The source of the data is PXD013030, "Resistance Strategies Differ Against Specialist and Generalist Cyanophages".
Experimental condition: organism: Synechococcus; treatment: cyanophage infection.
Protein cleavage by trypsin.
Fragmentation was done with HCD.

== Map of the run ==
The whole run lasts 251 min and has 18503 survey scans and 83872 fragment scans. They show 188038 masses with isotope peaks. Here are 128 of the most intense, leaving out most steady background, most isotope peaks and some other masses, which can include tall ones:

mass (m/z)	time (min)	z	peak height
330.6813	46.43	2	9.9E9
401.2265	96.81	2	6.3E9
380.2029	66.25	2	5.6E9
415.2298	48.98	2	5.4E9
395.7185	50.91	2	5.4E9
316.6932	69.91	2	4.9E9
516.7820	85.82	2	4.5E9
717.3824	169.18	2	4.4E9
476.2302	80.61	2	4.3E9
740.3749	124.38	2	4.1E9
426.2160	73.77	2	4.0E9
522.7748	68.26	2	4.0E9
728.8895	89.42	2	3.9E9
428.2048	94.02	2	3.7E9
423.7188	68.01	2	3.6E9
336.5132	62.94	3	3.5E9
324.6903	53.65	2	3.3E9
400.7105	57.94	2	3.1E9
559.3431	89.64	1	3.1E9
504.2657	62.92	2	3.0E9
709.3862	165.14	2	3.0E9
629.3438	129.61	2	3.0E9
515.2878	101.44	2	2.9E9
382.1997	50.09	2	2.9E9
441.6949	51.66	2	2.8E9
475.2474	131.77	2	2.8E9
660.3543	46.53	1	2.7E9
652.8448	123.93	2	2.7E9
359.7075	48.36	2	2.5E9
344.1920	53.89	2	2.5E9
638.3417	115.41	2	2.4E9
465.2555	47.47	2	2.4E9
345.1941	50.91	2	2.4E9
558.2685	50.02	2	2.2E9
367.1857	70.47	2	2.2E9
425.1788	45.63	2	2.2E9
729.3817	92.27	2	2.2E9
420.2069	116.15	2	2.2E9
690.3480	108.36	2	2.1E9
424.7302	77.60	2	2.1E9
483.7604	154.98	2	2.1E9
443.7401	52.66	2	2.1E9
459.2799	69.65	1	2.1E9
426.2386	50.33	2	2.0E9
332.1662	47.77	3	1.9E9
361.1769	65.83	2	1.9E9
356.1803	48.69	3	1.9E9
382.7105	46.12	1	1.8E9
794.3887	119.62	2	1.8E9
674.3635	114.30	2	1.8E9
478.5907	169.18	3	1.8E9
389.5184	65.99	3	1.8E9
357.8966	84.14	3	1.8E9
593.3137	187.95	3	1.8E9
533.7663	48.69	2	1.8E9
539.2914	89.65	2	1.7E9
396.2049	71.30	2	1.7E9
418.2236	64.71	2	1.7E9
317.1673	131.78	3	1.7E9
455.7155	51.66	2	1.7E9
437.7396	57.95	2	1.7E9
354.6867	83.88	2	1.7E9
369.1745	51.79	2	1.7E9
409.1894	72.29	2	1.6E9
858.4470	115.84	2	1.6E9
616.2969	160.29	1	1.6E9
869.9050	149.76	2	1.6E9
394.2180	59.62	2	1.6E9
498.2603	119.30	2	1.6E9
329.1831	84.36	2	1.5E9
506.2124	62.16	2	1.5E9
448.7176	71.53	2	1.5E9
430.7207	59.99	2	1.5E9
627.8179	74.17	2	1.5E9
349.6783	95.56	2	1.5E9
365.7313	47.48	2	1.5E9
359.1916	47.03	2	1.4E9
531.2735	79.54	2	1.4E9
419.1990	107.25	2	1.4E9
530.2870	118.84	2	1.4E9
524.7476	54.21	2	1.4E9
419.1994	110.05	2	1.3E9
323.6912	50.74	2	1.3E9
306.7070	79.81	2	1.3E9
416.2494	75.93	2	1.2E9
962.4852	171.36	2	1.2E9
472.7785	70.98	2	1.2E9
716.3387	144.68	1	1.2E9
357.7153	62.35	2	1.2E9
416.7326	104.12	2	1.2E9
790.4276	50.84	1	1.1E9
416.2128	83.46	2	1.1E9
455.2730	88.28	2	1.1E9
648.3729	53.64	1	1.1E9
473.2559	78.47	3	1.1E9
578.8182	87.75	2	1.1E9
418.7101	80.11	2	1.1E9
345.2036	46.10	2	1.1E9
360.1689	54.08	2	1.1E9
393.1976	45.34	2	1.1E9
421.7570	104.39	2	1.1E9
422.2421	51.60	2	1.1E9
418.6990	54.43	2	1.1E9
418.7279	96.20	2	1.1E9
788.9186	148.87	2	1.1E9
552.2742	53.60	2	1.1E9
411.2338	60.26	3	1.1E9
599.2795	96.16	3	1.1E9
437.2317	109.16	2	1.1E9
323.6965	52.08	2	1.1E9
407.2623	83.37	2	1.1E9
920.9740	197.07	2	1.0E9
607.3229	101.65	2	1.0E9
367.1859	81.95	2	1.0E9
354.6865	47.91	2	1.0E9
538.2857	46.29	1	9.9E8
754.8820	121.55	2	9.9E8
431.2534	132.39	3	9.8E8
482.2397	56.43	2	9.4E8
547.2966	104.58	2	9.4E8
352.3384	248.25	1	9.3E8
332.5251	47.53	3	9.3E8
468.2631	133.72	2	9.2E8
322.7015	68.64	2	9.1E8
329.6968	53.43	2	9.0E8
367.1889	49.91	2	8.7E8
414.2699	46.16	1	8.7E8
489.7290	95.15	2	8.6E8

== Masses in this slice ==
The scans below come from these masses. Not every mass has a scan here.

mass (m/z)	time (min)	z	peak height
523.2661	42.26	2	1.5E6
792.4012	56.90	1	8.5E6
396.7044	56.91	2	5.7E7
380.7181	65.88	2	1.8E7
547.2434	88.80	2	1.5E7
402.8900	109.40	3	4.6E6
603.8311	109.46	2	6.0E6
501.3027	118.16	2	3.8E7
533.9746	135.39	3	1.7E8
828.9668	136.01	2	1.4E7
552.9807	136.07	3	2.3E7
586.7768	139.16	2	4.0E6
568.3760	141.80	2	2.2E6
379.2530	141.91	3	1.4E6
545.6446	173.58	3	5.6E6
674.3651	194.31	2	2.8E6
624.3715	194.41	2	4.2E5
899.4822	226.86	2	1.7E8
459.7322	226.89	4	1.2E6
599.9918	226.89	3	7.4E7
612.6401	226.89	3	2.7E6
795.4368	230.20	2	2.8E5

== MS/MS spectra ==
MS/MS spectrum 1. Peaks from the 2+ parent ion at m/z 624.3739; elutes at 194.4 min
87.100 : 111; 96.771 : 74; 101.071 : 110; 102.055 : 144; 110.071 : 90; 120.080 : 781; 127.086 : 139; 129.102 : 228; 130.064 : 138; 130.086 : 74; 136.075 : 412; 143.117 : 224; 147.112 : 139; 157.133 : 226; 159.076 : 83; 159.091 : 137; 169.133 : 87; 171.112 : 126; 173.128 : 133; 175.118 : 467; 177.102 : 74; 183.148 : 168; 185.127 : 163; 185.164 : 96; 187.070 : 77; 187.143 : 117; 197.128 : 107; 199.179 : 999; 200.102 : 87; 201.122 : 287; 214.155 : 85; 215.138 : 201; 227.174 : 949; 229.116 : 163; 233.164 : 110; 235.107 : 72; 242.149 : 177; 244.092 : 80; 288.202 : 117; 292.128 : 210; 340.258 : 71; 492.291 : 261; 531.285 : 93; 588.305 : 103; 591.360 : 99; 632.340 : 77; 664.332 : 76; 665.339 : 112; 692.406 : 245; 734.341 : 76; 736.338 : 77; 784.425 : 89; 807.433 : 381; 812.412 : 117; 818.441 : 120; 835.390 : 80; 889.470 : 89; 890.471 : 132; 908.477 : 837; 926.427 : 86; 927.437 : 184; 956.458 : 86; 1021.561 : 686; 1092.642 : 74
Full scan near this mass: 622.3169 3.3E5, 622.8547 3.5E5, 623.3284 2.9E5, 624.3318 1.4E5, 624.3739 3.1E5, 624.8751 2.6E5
First choice: LLITDTVGFIR, probability 0.90
Fragment annotation: {"175.118": "y1+", "288.202": "y2+", "492.291": "y4+", "591.360": "y5+", "692.406": "y6+", "807.433": "y7+", "908.477": "y8+", "1021.561": "y9+", "227.174": "b2+", "340.258": "b3+", "890.471": "y8-H2O+", "199.179": "a2+", "173.128": "internal TV-CO", "187.143": "internal IT-CO", "197.128": "internal IT-H2O", "201.122": "internal TV", "215.138": "internal IT", "120.080": "Imm-F"}

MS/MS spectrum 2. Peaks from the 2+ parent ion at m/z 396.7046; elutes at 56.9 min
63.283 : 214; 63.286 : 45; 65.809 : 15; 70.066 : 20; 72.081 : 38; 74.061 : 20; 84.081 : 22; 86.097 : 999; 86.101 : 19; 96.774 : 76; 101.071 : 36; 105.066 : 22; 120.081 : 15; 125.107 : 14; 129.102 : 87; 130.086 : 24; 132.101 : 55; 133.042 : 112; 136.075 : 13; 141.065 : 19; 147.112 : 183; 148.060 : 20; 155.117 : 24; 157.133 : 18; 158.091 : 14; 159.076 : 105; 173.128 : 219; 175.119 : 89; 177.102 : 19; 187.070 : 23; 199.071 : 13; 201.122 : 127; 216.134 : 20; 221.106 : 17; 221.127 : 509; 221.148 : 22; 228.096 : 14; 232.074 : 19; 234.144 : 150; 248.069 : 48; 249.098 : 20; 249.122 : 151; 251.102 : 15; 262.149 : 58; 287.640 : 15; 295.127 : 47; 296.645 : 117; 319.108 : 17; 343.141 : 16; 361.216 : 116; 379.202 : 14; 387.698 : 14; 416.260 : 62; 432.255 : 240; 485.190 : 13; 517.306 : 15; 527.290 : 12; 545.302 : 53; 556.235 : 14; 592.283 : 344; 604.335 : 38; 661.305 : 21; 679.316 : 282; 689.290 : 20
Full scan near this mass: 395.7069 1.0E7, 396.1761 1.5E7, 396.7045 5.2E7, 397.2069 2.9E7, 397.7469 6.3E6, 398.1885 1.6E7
First choice: LSC(cam)AVSR, probability 0.99
Fragment annotation: {"175.119": "y1+", "262.149": "y2+", "361.216": "y3+", "432.255": "y4+", "592.283": "y5+", "296.645": "y5++", "679.316": "y6+", "201.122": "b2+", "158.091": "y1-NH3+", "287.640": "y5-H2O++", "661.305": "y6-H2O+", "343.141": "b3-H2O+", "173.128": "a2+", "387.698": "p-H2O++", "232.074": "internal C(cam)A", "248.069": "internal SC(cam)", "319.108": "internal SC(cam)A", "72.081": "Imm-V", "86.097": "Imm-L/I", "133.042": "Imm-C(cam)"}

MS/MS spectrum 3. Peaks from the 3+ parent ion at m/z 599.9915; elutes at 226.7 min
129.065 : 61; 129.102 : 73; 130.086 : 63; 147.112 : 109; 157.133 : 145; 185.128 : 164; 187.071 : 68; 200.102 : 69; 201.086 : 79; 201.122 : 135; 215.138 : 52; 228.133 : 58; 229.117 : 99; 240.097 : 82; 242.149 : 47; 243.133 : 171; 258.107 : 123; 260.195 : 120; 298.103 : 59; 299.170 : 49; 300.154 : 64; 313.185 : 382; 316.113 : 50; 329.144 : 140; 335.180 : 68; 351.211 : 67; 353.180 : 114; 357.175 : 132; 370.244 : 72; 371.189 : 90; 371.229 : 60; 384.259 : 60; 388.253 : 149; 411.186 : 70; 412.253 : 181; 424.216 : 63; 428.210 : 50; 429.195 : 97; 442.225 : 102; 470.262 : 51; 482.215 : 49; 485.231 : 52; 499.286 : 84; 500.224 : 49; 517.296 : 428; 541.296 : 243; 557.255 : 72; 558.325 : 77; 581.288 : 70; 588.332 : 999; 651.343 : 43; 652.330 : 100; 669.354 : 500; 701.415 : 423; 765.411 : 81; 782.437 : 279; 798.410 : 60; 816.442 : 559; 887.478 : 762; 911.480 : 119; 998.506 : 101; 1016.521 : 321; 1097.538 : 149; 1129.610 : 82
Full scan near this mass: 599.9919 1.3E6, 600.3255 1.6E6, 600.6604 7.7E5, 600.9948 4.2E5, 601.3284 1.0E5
First choice: LAQVEQLEADLAEQLK, probability 0.99
Fragment annotation: {"147.112": "y1+", "260.195": "y2+", "388.253": "y3+", "517.296": "y4+", "588.332": "y5+", "701.415": "y6+", "351.211": "y6++", "816.442": "y7+", "887.478": "y8+", "1016.521": "y9+", "1129.610": "y10+", "185.128": "b2+", "313.185": "b3+", "412.253": "b4+", "541.296": "b5+", "669.354": "b6+", "782.437": "b7+", "911.480": "b8+", "1097.538": "b10+", "129.102": "y1-H2O+", "130.086": "y1-NH3+", "370.244": "y3-H2O+", "371.229": "y3-NH3+", "499.286": "y4-H2O+", "998.506": "y9-H2O+", "798.410": "y14-H2O++", "651.343": "b6-H2O+", "652.330": "b6-NH3+", "765.411": "b7-NH3+", "157.133": "a2+", "384.259": "a4+", "187.071": "internal AD", "200.102": "internal AQ", "201.086": "internal EA", "201.122": "internal VE-CO", "215.138": "internal LE-CO", "228.133": "internal QV", "229.117": "internal VE", "240.097": "internal EQ-H2O", "242.149": "internal QL", "243.133": "internal LE", "258.107": "internal EQ", "298.103": "internal EAD-H2O", "299.170": "internal AQV", "300.154": "internal ADL", "316.113": "internal EAD", "329.144": "internal AEQ", "353.180": "internal EQL-H2O", "357.175": "internal QVE", "371.189": "internal EQL", "428.210": "internal AQVE", "429.195": "internal LEAD", "442.225": "internal QLEA", "470.262": "internal VEQL", "485.231": "internal QVEQ"}

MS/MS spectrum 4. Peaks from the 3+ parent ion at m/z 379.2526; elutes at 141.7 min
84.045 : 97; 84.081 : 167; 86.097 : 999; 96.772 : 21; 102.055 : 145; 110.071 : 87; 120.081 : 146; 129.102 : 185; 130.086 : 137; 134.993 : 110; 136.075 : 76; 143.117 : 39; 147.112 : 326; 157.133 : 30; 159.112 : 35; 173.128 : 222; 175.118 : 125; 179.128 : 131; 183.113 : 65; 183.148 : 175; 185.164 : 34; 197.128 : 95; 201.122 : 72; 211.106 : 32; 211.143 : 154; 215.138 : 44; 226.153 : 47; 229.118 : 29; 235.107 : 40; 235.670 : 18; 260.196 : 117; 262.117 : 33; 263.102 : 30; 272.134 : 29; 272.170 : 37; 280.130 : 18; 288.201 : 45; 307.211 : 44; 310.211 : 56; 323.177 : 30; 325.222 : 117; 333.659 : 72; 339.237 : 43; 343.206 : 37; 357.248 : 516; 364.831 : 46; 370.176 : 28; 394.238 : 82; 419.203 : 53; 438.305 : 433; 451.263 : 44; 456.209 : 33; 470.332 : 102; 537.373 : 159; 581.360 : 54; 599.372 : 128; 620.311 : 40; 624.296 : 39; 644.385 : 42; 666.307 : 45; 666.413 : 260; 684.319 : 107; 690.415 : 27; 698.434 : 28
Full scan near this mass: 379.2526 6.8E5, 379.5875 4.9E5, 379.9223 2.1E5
First choice: KPVLVEIPLK, probability 0.99
Fragment annotation: {"147.112": "y1+", "260.196": "y2+", "357.248": "y3+", "179.128": "y3++", "470.332": "y4+", "235.670": "y4++", "599.372": "y5+", "226.153": "b2+", "325.222": "b3+", "438.305": "b4+", "537.373": "b5+", "666.413": "b6+", "129.102": "y1-H2O+", "130.086": "y1-NH3+", "339.237": "y3-H2O+", "581.360": "y5-H2O+", "307.211": "b3-H2O+", "211.143": "b4-NH3++", "197.128": "internal PV", "201.122": "internal VE-CO", "211.106": "internal VE-H2O", "229.118": "internal VE", "310.211": "internal PVL", "84.045": "Imm-E-H2O", "84.081": "Imm-K-NH3", "86.097": "Imm-L/I", "102.055": "Imm-E"}

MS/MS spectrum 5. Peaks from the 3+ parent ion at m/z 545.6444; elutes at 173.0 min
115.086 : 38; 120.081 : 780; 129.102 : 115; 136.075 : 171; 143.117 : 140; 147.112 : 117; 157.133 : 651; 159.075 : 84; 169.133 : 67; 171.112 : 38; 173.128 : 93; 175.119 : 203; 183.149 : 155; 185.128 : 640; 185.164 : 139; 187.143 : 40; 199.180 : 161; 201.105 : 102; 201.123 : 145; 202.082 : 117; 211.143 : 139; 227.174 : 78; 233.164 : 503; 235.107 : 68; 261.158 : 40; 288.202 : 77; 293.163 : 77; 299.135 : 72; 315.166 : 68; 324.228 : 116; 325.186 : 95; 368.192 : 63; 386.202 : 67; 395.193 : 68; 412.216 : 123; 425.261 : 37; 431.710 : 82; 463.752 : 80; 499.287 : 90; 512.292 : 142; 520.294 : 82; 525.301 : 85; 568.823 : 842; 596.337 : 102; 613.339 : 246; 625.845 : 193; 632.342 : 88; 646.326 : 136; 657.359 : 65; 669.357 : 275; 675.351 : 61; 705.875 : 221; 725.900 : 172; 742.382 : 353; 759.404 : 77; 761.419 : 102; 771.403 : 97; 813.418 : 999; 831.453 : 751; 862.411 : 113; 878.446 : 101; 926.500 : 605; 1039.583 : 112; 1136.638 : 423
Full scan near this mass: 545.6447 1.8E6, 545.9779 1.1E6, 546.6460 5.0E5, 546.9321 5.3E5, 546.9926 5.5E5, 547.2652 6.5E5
First choice: IAISNPLLAETSHLR, probability 0.99
Fragment annotation: {"175.119": "y1+", "288.202": "y2+", "425.261": "y3+", "512.292": "y4+", "613.339": "y5+", "742.382": "y6+", "813.418": "y7+", "926.500": "y8+", "463.752": "y8++", "1039.583": "y9+", "520.294": "y9++", "1136.638": "y10+", "568.823": "y10++", "625.845": "y11++", "669.357": "y12++", "725.900": "y13++", "761.419": "y14++", "185.128": "b2+", "499.287": "b5+", "596.337": "b6+", "157.133": "a2+", "173.128": "internal IS-CO", "183.149": "internal PL-CO", "199.180": "internal LL-CO", "201.123": "internal IS", "202.082": "internal SN", "211.143": "internal PL", "227.174": "internal LL", "299.135": "internal SNP", "315.166": "internal ISN", "324.228": "internal PLL", "325.186": "internal NPL", "386.202": "internal AISN", "412.216": "internal ISNP"}

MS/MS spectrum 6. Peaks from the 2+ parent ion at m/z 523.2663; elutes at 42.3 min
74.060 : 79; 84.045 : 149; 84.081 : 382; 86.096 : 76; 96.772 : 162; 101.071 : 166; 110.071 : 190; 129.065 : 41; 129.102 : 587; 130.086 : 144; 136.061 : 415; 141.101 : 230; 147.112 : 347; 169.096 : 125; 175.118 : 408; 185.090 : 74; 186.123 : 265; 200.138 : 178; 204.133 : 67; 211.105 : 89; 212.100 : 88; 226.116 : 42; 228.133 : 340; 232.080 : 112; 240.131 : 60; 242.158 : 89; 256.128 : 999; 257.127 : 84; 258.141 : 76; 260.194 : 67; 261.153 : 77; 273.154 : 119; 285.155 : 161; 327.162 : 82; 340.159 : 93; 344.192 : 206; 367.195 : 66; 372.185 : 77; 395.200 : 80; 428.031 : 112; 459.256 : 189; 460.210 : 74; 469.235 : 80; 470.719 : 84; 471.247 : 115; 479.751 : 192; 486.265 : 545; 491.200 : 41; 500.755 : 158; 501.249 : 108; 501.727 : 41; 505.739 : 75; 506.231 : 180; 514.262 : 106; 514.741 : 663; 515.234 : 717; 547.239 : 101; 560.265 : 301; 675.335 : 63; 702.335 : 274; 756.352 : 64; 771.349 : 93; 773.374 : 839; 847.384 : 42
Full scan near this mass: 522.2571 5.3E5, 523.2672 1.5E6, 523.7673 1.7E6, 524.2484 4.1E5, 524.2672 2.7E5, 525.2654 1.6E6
First choice: SK(cam)ASEPNQK, probability 0.70; (cam)-SKASEPNQK, probability 0.05
The doubt is over which residue is modified.
Fragment annotation (top candidate): {"147.112": "y1+", "486.265": "y4+", "702.335": "y6+", "773.374": "y7+", "479.751": "y8++", "273.154": "b2+", "344.192": "b3+", "560.265": "b5+", "771.349": "b7+", "129.102": "y1-H2O+", "130.086": "y1-NH3+", "258.141": "y2-NH3+", "372.185": "y3-NH3+", "469.235": "y4-NH3+", "756.352": "y7-NH3+", "256.128": "b2-NH3+", "327.162": "b3-NH3+", "514.262": "p-H2O++", "340.159": "internal PNQ", "84.045": "Imm-E-H2O", "84.081": "Imm-K-NH3", "101.071": "Imm-Q"}

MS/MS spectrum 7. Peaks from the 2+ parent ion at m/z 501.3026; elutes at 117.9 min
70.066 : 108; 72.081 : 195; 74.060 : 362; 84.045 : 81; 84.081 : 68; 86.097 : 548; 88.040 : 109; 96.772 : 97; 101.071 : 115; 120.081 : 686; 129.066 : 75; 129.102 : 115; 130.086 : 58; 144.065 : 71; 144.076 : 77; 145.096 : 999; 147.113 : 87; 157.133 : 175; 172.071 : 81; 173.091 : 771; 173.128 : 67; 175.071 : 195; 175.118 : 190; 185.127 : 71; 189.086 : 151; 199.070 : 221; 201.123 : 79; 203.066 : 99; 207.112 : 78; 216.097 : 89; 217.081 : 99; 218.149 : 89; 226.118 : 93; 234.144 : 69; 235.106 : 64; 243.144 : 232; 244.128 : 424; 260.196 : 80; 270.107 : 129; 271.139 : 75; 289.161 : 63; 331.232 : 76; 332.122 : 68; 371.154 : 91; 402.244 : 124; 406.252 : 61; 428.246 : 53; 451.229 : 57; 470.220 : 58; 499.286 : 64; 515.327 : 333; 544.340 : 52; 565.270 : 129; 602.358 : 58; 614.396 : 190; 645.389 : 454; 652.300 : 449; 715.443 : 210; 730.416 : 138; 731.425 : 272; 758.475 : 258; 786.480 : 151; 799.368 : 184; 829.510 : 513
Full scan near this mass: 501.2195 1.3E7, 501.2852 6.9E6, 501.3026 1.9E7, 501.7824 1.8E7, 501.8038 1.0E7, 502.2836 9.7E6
First choice: TAAITNVLAK, probability 0.99
Fragment annotation: {"147.113": "y1+", "218.149": "y2+", "331.232": "y3+", "544.340": "y5+", "645.389": "y6+", "758.475": "y7+", "829.510": "y8+", "173.091": "b2+", "244.128": "b3+", "129.102": "y1-H2O+", "130.086": "y1-NH3+", "201.123": "y2-NH3+", "406.252": "y8-H2O++", "226.118": "b3-H2O+", "74.060": "a1+", "145.096": "a2+", "157.133": "internal AI-CO", "185.127": "internal AI", "216.097": "internal TN", "428.246": "internal ITNV", "72.081": "Imm-V", "84.081": "Imm-K-NH3", "86.097": "Imm-L/I"}

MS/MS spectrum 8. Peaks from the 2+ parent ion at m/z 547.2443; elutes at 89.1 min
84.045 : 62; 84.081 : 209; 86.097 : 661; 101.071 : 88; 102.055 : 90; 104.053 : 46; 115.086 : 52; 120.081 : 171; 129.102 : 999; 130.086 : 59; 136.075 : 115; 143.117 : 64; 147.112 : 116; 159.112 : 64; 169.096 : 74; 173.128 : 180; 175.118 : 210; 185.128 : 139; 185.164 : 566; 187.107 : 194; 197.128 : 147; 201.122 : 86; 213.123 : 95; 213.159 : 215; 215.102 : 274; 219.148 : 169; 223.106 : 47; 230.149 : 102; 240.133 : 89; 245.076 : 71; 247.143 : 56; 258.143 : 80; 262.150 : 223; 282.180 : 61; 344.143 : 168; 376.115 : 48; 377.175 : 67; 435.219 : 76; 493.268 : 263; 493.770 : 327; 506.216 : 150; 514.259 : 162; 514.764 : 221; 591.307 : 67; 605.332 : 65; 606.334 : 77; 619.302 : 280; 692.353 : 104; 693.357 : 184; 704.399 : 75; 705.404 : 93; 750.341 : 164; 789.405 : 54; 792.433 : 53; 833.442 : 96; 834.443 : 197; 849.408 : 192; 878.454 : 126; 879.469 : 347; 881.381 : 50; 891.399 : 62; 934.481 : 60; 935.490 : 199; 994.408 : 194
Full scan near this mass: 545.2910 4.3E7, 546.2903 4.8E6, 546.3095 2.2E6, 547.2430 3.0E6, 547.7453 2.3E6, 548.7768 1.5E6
First choice: VDEMLEDSR, probability 0.99
Fragment annotation: {"175.118": "y1+", "262.150": "y2+", "377.175": "y3+", "506.216": "y4+", "619.302": "y5+", "750.341": "y6+", "994.408": "y8+", "215.102": "b2+", "344.143": "b3+", "187.107": "a2+", "376.115": "internal DEM", "84.045": "Imm-E-H2O", "86.097": "Imm-L/I", "102.055": "Imm-E", "104.053": "Imm-M"}

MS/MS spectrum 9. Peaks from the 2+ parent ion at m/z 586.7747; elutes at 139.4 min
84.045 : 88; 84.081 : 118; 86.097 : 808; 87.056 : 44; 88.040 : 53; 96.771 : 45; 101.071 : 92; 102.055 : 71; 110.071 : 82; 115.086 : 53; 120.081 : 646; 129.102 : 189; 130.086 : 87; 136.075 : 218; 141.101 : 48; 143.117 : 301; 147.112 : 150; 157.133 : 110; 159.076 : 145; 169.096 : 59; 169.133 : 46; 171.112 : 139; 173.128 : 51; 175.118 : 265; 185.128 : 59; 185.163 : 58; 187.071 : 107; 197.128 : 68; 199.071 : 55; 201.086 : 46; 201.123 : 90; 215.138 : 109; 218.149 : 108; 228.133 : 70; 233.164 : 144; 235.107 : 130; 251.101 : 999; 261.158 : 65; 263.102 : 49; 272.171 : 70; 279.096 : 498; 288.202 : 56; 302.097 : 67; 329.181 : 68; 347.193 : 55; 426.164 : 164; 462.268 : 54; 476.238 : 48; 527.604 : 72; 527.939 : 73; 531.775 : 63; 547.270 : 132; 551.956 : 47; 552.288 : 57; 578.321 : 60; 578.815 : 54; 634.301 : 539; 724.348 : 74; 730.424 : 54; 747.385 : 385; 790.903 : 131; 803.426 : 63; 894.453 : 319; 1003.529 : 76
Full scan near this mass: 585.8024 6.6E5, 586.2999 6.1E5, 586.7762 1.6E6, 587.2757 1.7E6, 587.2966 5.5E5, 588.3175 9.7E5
First choice: DYFLSAEEAK, probability 0.99
Fragment annotation: {"147.112": "y1+", "218.149": "y2+", "347.193": "y3+", "476.238": "y4+", "547.270": "y5+", "634.301": "y6+", "747.385": "y7+", "894.453": "y8+", "279.096": "b2+", "426.164": "b3+", "129.102": "y1-H2O+", "130.086": "y1-NH3+", "201.123": "y2-NH3+", "329.181": "y3-H2O+", "88.040": "a1+", "251.101": "a2+", "159.076": "internal SA", "201.086": "internal AE", "233.164": "internal FL-CO", "261.158": "internal FL", "84.045": "Imm-E-H2O", "84.081": "Imm-K-NH3", "86.097": "Imm-L/I", "102.055": "Imm-E", "120.081": "Imm-F", "136.075": "Imm-Y"}

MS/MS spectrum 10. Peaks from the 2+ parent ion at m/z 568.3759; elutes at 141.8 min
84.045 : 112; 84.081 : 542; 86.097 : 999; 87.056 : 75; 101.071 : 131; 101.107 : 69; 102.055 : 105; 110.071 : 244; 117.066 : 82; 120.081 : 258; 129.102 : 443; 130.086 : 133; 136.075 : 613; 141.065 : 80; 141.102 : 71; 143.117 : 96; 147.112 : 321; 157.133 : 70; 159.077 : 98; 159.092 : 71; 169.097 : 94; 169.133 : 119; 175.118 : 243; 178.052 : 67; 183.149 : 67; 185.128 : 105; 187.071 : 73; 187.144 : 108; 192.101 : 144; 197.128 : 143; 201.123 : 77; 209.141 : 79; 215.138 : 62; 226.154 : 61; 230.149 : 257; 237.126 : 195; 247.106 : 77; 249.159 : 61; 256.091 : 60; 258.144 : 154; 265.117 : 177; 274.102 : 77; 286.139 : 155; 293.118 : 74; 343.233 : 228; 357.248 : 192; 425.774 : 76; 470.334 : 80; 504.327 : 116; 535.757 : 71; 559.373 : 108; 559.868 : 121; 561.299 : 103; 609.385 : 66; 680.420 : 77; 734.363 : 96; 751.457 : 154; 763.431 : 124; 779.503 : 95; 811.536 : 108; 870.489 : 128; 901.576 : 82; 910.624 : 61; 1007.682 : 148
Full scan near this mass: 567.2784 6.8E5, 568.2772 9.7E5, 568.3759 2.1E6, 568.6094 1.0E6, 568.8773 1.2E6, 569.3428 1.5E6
The same neutral mass as scan 4, at another charge and at about the same time. The peaks in common include scan 4's b2+, y1+, y3+ and y4+.
First choice: KPVLVEIPLK, probability 0.99
Fragment annotation: {"147.112": "y1+", "357.248": "y3+", "470.334": "y4+", "811.536": "y7+", "504.327": "y9++", "226.154": "b2+", "779.503": "b7+", "129.102": "y1-H2O+", "130.086": "y1-NH3+", "101.107": "a1+", "559.373": "p-H2O++", "559.868": "p-NH3++", "84.045": "Imm-E-H2O", "84.081": "Imm-K-NH3", "86.097": "Imm-L/I", "102.055": "Imm-E"}

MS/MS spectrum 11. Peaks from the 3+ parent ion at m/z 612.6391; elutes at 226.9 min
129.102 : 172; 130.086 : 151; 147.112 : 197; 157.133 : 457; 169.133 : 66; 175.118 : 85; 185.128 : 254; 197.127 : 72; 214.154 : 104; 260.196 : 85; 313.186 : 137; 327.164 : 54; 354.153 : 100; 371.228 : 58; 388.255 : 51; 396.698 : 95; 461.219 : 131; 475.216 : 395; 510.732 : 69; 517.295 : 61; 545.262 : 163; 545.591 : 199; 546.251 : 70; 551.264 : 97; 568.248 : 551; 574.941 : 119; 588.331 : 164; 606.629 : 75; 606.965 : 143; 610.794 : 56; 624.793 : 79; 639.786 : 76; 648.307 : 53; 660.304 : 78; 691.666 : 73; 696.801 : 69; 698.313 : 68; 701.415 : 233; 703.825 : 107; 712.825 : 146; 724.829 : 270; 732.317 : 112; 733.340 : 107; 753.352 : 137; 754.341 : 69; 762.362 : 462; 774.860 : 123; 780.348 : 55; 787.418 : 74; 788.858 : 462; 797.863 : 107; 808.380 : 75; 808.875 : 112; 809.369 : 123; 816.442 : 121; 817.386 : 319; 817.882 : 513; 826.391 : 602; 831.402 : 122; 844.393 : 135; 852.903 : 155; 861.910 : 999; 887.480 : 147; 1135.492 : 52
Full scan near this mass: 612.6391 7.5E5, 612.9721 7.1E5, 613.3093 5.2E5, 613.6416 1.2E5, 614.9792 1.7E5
Relative to scan 3, the neutral mass is about 37.94 Da heavier. The peaks in common include scan 3's y1+, y2+, y3+, y4+, y5+, y6+, y7+ and y8+. Moved by the same mass: scan 3's b10+ to 1135.492.
First choice: LAQVEQLEADLAEQLK plus a calcium ion in place of two protons (+37.947 Da), site not determined, probability 0.90
Fragment annotation: {"147.112": "y1+", "260.196": "y2+", "388.255": "y3+", "517.295": "y4+", "588.331": "y5+", "701.415": "y6+", "816.442": "y7+", "887.480": "y8+", "712.825": "y12++", "762.362": "y13++", "826.391": "y14++", "551.264": "y14+++", "861.910": "y15++", "574.941": "y15+++", "185.128": "b2+", "313.186": "b3+", "1135.492": "b10+", "129.102": "y1-H2O+", "130.086": "y1-NH3+", "371.228": "y3-NH3+", "703.825": "y12-H2O++", "753.352": "y13-H2O++", "817.386": "y14-H2O++", "817.882": "y14-NH3++", "852.903": "y15-H2O++", "157.133": "a2+", "606.629": "p-H2O+++", "606.965": "p-NH3+++"}

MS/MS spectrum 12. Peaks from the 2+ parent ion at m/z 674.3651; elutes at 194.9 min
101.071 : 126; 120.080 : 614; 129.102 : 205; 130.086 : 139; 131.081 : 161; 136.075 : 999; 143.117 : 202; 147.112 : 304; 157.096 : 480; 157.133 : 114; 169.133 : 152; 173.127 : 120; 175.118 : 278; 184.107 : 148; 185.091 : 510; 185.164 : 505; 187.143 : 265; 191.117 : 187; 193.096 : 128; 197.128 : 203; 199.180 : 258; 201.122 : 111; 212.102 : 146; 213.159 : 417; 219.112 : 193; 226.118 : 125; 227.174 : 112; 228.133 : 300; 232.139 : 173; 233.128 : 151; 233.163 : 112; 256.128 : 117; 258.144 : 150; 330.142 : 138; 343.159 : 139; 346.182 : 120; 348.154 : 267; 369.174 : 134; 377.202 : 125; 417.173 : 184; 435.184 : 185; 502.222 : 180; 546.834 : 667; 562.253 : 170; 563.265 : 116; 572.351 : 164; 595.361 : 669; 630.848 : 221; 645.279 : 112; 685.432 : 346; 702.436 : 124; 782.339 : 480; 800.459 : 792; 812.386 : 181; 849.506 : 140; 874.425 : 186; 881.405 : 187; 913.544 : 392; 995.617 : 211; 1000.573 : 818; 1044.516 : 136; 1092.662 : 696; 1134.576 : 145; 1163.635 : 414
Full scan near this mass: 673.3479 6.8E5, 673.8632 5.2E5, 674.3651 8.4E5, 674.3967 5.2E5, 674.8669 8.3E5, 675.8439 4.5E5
First choice: SPYSIDLNLLGR, probability 0.99
Fragment annotation: {"175.118": "y1+", "232.139": "y2+", "572.351": "y5+", "685.432": "y6+", "800.459": "y7+", "913.544": "y8+", "1000.573": "y9+", "1163.635": "y10+", "630.848": "y11++", "185.091": "b2+", "348.154": "b3+", "435.184": "b4+", "330.142": "b3-H2O+", "417.173": "b4-H2O+", "645.279": "b6-H2O+", "157.096": "a2+", "343.159": "internal DLN", "136.075": "Imm-Y"}

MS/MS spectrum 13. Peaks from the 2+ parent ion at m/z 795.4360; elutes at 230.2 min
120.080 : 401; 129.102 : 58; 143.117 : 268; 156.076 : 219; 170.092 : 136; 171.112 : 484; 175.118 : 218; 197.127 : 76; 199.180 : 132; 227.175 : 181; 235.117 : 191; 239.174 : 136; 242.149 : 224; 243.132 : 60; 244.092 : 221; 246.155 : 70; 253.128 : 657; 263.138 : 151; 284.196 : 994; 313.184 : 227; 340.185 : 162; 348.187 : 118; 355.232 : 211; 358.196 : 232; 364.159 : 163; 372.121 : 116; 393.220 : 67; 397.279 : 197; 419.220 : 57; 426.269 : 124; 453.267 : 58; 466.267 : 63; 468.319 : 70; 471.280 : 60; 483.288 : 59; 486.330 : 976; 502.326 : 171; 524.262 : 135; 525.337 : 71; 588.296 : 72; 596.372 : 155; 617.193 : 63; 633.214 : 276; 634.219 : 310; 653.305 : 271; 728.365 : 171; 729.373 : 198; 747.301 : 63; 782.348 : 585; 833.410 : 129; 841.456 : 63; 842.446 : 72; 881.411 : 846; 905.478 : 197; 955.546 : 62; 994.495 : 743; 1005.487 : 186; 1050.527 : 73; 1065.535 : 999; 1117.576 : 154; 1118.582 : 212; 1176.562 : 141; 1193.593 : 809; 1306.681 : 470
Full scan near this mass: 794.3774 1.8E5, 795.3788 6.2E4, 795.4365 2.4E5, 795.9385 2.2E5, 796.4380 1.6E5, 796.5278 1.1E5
First choice: AVILQALVEEMFAR, probability 0.99
Fragment annotation: {"175.118": "y1+", "246.155": "y2+", "393.220": "y3+", "524.262": "y4+", "653.305": "y5+", "782.348": "y6+", "881.411": "y7+", "994.495": "y8+", "1065.535": "y9+", "1193.593": "y10+", "1306.681": "y11+", "171.112": "b2+", "284.196": "b3+", "397.279": "b4+", "525.337": "b5+", "596.372": "b6+", "1176.562": "y10-NH3+", "588.296": "y10-H2O++", "143.117": "a2+", "199.180": "internal IL-CO", "227.175": "internal IL", "242.149": "internal LQ", "313.184": "internal LQA", "355.232": "internal ILQ", "426.269": "internal ILQA", "120.080": "Imm-F"}

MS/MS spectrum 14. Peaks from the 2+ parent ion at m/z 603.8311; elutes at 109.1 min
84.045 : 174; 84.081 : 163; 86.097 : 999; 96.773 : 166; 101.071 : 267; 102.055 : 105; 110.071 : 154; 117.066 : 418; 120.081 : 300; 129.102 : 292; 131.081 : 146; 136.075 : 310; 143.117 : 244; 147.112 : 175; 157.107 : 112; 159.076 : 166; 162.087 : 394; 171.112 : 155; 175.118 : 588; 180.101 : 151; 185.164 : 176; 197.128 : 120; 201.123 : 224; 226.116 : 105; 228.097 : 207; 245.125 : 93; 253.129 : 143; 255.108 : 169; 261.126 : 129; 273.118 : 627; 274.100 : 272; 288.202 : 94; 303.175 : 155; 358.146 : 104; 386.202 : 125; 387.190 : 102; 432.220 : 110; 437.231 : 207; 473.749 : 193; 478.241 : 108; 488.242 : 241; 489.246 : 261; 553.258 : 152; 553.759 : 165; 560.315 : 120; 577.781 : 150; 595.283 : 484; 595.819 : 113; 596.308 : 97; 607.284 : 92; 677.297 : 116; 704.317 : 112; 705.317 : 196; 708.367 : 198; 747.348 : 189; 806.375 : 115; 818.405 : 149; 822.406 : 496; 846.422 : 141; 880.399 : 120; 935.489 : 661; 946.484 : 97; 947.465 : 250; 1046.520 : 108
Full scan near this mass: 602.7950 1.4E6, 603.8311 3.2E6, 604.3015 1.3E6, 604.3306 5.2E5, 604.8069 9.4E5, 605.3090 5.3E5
First choice: RYESAAQLLR, probability 0.90
Fragment annotation: {"175.118": "y1+", "288.202": "y2+", "607.284": "b5+", "806.375": "b7+", "157.107": "y1-H2O+", "84.045": "Imm-E-H2O", "86.097": "Imm-L/I", "101.071": "Imm-Q", "102.055": "Imm-E", "136.075": "Imm-Y"}

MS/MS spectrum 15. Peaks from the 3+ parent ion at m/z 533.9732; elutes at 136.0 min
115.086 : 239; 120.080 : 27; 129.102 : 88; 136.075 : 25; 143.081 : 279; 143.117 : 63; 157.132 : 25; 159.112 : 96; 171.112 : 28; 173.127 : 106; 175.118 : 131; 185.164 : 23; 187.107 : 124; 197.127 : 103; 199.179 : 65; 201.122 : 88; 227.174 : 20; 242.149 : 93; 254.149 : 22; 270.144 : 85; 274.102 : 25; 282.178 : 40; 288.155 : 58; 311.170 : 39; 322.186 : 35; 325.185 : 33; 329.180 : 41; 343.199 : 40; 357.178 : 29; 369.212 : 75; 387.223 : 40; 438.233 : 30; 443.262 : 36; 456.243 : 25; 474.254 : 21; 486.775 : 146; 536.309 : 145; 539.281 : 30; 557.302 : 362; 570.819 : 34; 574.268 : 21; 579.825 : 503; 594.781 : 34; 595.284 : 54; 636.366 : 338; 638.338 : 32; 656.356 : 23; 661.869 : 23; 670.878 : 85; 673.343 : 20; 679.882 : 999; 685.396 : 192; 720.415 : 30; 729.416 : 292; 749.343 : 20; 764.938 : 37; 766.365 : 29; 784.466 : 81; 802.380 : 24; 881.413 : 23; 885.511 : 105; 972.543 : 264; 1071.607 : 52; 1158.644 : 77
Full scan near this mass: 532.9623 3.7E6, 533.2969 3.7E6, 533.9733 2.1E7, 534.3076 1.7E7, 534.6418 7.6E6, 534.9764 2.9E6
First choice: AAVSLSVSTVKPLGDR, probability 0.99
Fragment annotation: {"175.118": "y1+", "557.302": "y5+", "685.396": "y6+", "343.199": "y6++", "784.466": "y7+", "885.511": "y8+", "443.262": "y8++", "972.543": "y9+", "486.775": "y9++", "1071.607": "y10+", "536.309": "y10++", "1158.644": "y11+", "579.825": "y11++", "636.366": "y12++", "679.882": "y13++", "729.416": "y14++", "764.938": "y15++", "143.081": "b2+", "242.149": "b3+", "329.180": "b4+", "570.819": "y11-H2O++", "670.878": "y13-H2O++", "720.415": "y14-H2O++", "311.170": "b4-H2O+", "115.086": "a2+", "143.117": "internal AV-CO", "159.112": "internal VS-CO", "171.112": "internal AV", "173.127": "internal SL-CO", "187.107": "internal VS", "201.122": "internal SL", "270.144": "internal SLS-H2O", "288.155": "internal SLS", "387.223": "internal VSLS"}

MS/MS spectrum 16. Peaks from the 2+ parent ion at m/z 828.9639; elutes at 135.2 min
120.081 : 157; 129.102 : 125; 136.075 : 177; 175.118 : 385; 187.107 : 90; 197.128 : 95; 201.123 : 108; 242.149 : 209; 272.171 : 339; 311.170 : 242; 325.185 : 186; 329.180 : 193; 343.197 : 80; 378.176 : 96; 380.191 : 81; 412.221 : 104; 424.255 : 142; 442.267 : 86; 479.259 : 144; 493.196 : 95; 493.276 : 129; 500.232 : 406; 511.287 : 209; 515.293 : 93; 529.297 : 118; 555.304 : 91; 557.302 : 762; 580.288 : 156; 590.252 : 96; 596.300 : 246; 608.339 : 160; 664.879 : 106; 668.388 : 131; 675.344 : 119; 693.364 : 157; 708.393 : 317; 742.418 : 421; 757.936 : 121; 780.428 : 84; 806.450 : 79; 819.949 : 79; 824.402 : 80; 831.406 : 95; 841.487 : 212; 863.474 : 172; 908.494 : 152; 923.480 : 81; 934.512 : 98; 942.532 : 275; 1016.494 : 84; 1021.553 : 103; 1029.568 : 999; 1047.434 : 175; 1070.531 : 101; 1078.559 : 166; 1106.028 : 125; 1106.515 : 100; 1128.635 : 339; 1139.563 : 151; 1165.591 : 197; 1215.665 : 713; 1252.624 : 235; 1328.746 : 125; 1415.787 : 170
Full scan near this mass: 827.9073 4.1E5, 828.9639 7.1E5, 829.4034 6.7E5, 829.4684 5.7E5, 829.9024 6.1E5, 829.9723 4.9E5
Against scan 15, this peptide measures about 57.02 Da heavier. Shared peaks include that scan's b3+, b4+, y1+ and y5+. Shifted by that mass: scan 15's y6+ to 742.418, y7+ to 841.487, y8+ to 942.532, y9+ to 1029.568, y10+ to 1128.635.
First choice: AAVSLSVSTVK(cam)PLGDR, probability 0.90
Fragment annotation: {"175.118": "y1+", "557.302": "y5+", "742.418": "y6+", "841.487": "y7+", "942.532": "y8+", "1029.568": "y9+", "1128.635": "y10+", "1215.665": "y11+", "608.339": "y11++", "1328.746": "y12+", "664.879": "y12++", "1415.787": "y13+", "708.393": "y13++", "757.936": "y14++", "242.149": "b3+", "329.180": "b4+", "442.267": "b5+", "529.297": "b6+", "311.170": "b4-H2O+", "424.255": "b5-H2O+", "511.287": "b6-H2O+", "187.107": "internal VS", "201.123": "internal SL"}

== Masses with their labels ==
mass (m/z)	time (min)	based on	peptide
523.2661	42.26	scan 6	SK(cam)ASEPNQK (uncertain)
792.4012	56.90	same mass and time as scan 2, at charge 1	LSC(cam)AVSR
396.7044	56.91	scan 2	LSC(cam)AVSR
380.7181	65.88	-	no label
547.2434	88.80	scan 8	VDEMLEDSR
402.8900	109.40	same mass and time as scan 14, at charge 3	RYESAAQLLR
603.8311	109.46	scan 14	RYESAAQLLR
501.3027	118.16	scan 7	TAAITNVLAK
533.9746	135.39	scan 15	AAVSLSVSTVKPLGDR
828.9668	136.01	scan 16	AAVSLSVSTVK(cam)PLGDR
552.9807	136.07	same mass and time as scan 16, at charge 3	AAVSLSVSTVK(cam)PLGDR
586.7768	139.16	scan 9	DYFLSAEEAK
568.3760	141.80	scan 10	KPVLVEIPLK
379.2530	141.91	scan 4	KPVLVEIPLK
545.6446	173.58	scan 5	IAISNPLLAETSHLR
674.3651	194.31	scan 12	SPYSIDLNLLGR
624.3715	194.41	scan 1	LLITDTVGFIR
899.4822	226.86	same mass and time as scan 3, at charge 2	LAQVEQLEADLAEQLK
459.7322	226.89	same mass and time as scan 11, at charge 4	LAQVEQLEADLAEQLK + a calcium ion in place of two protons (+37.947 Da) (site open)
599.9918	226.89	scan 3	LAQVEQLEADLAEQLK
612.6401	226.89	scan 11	LAQVEQLEADLAEQLK with a calcium ion in place of two protons (+37.947 Da); the site is not settled
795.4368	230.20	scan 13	AVILQALVEEMFAR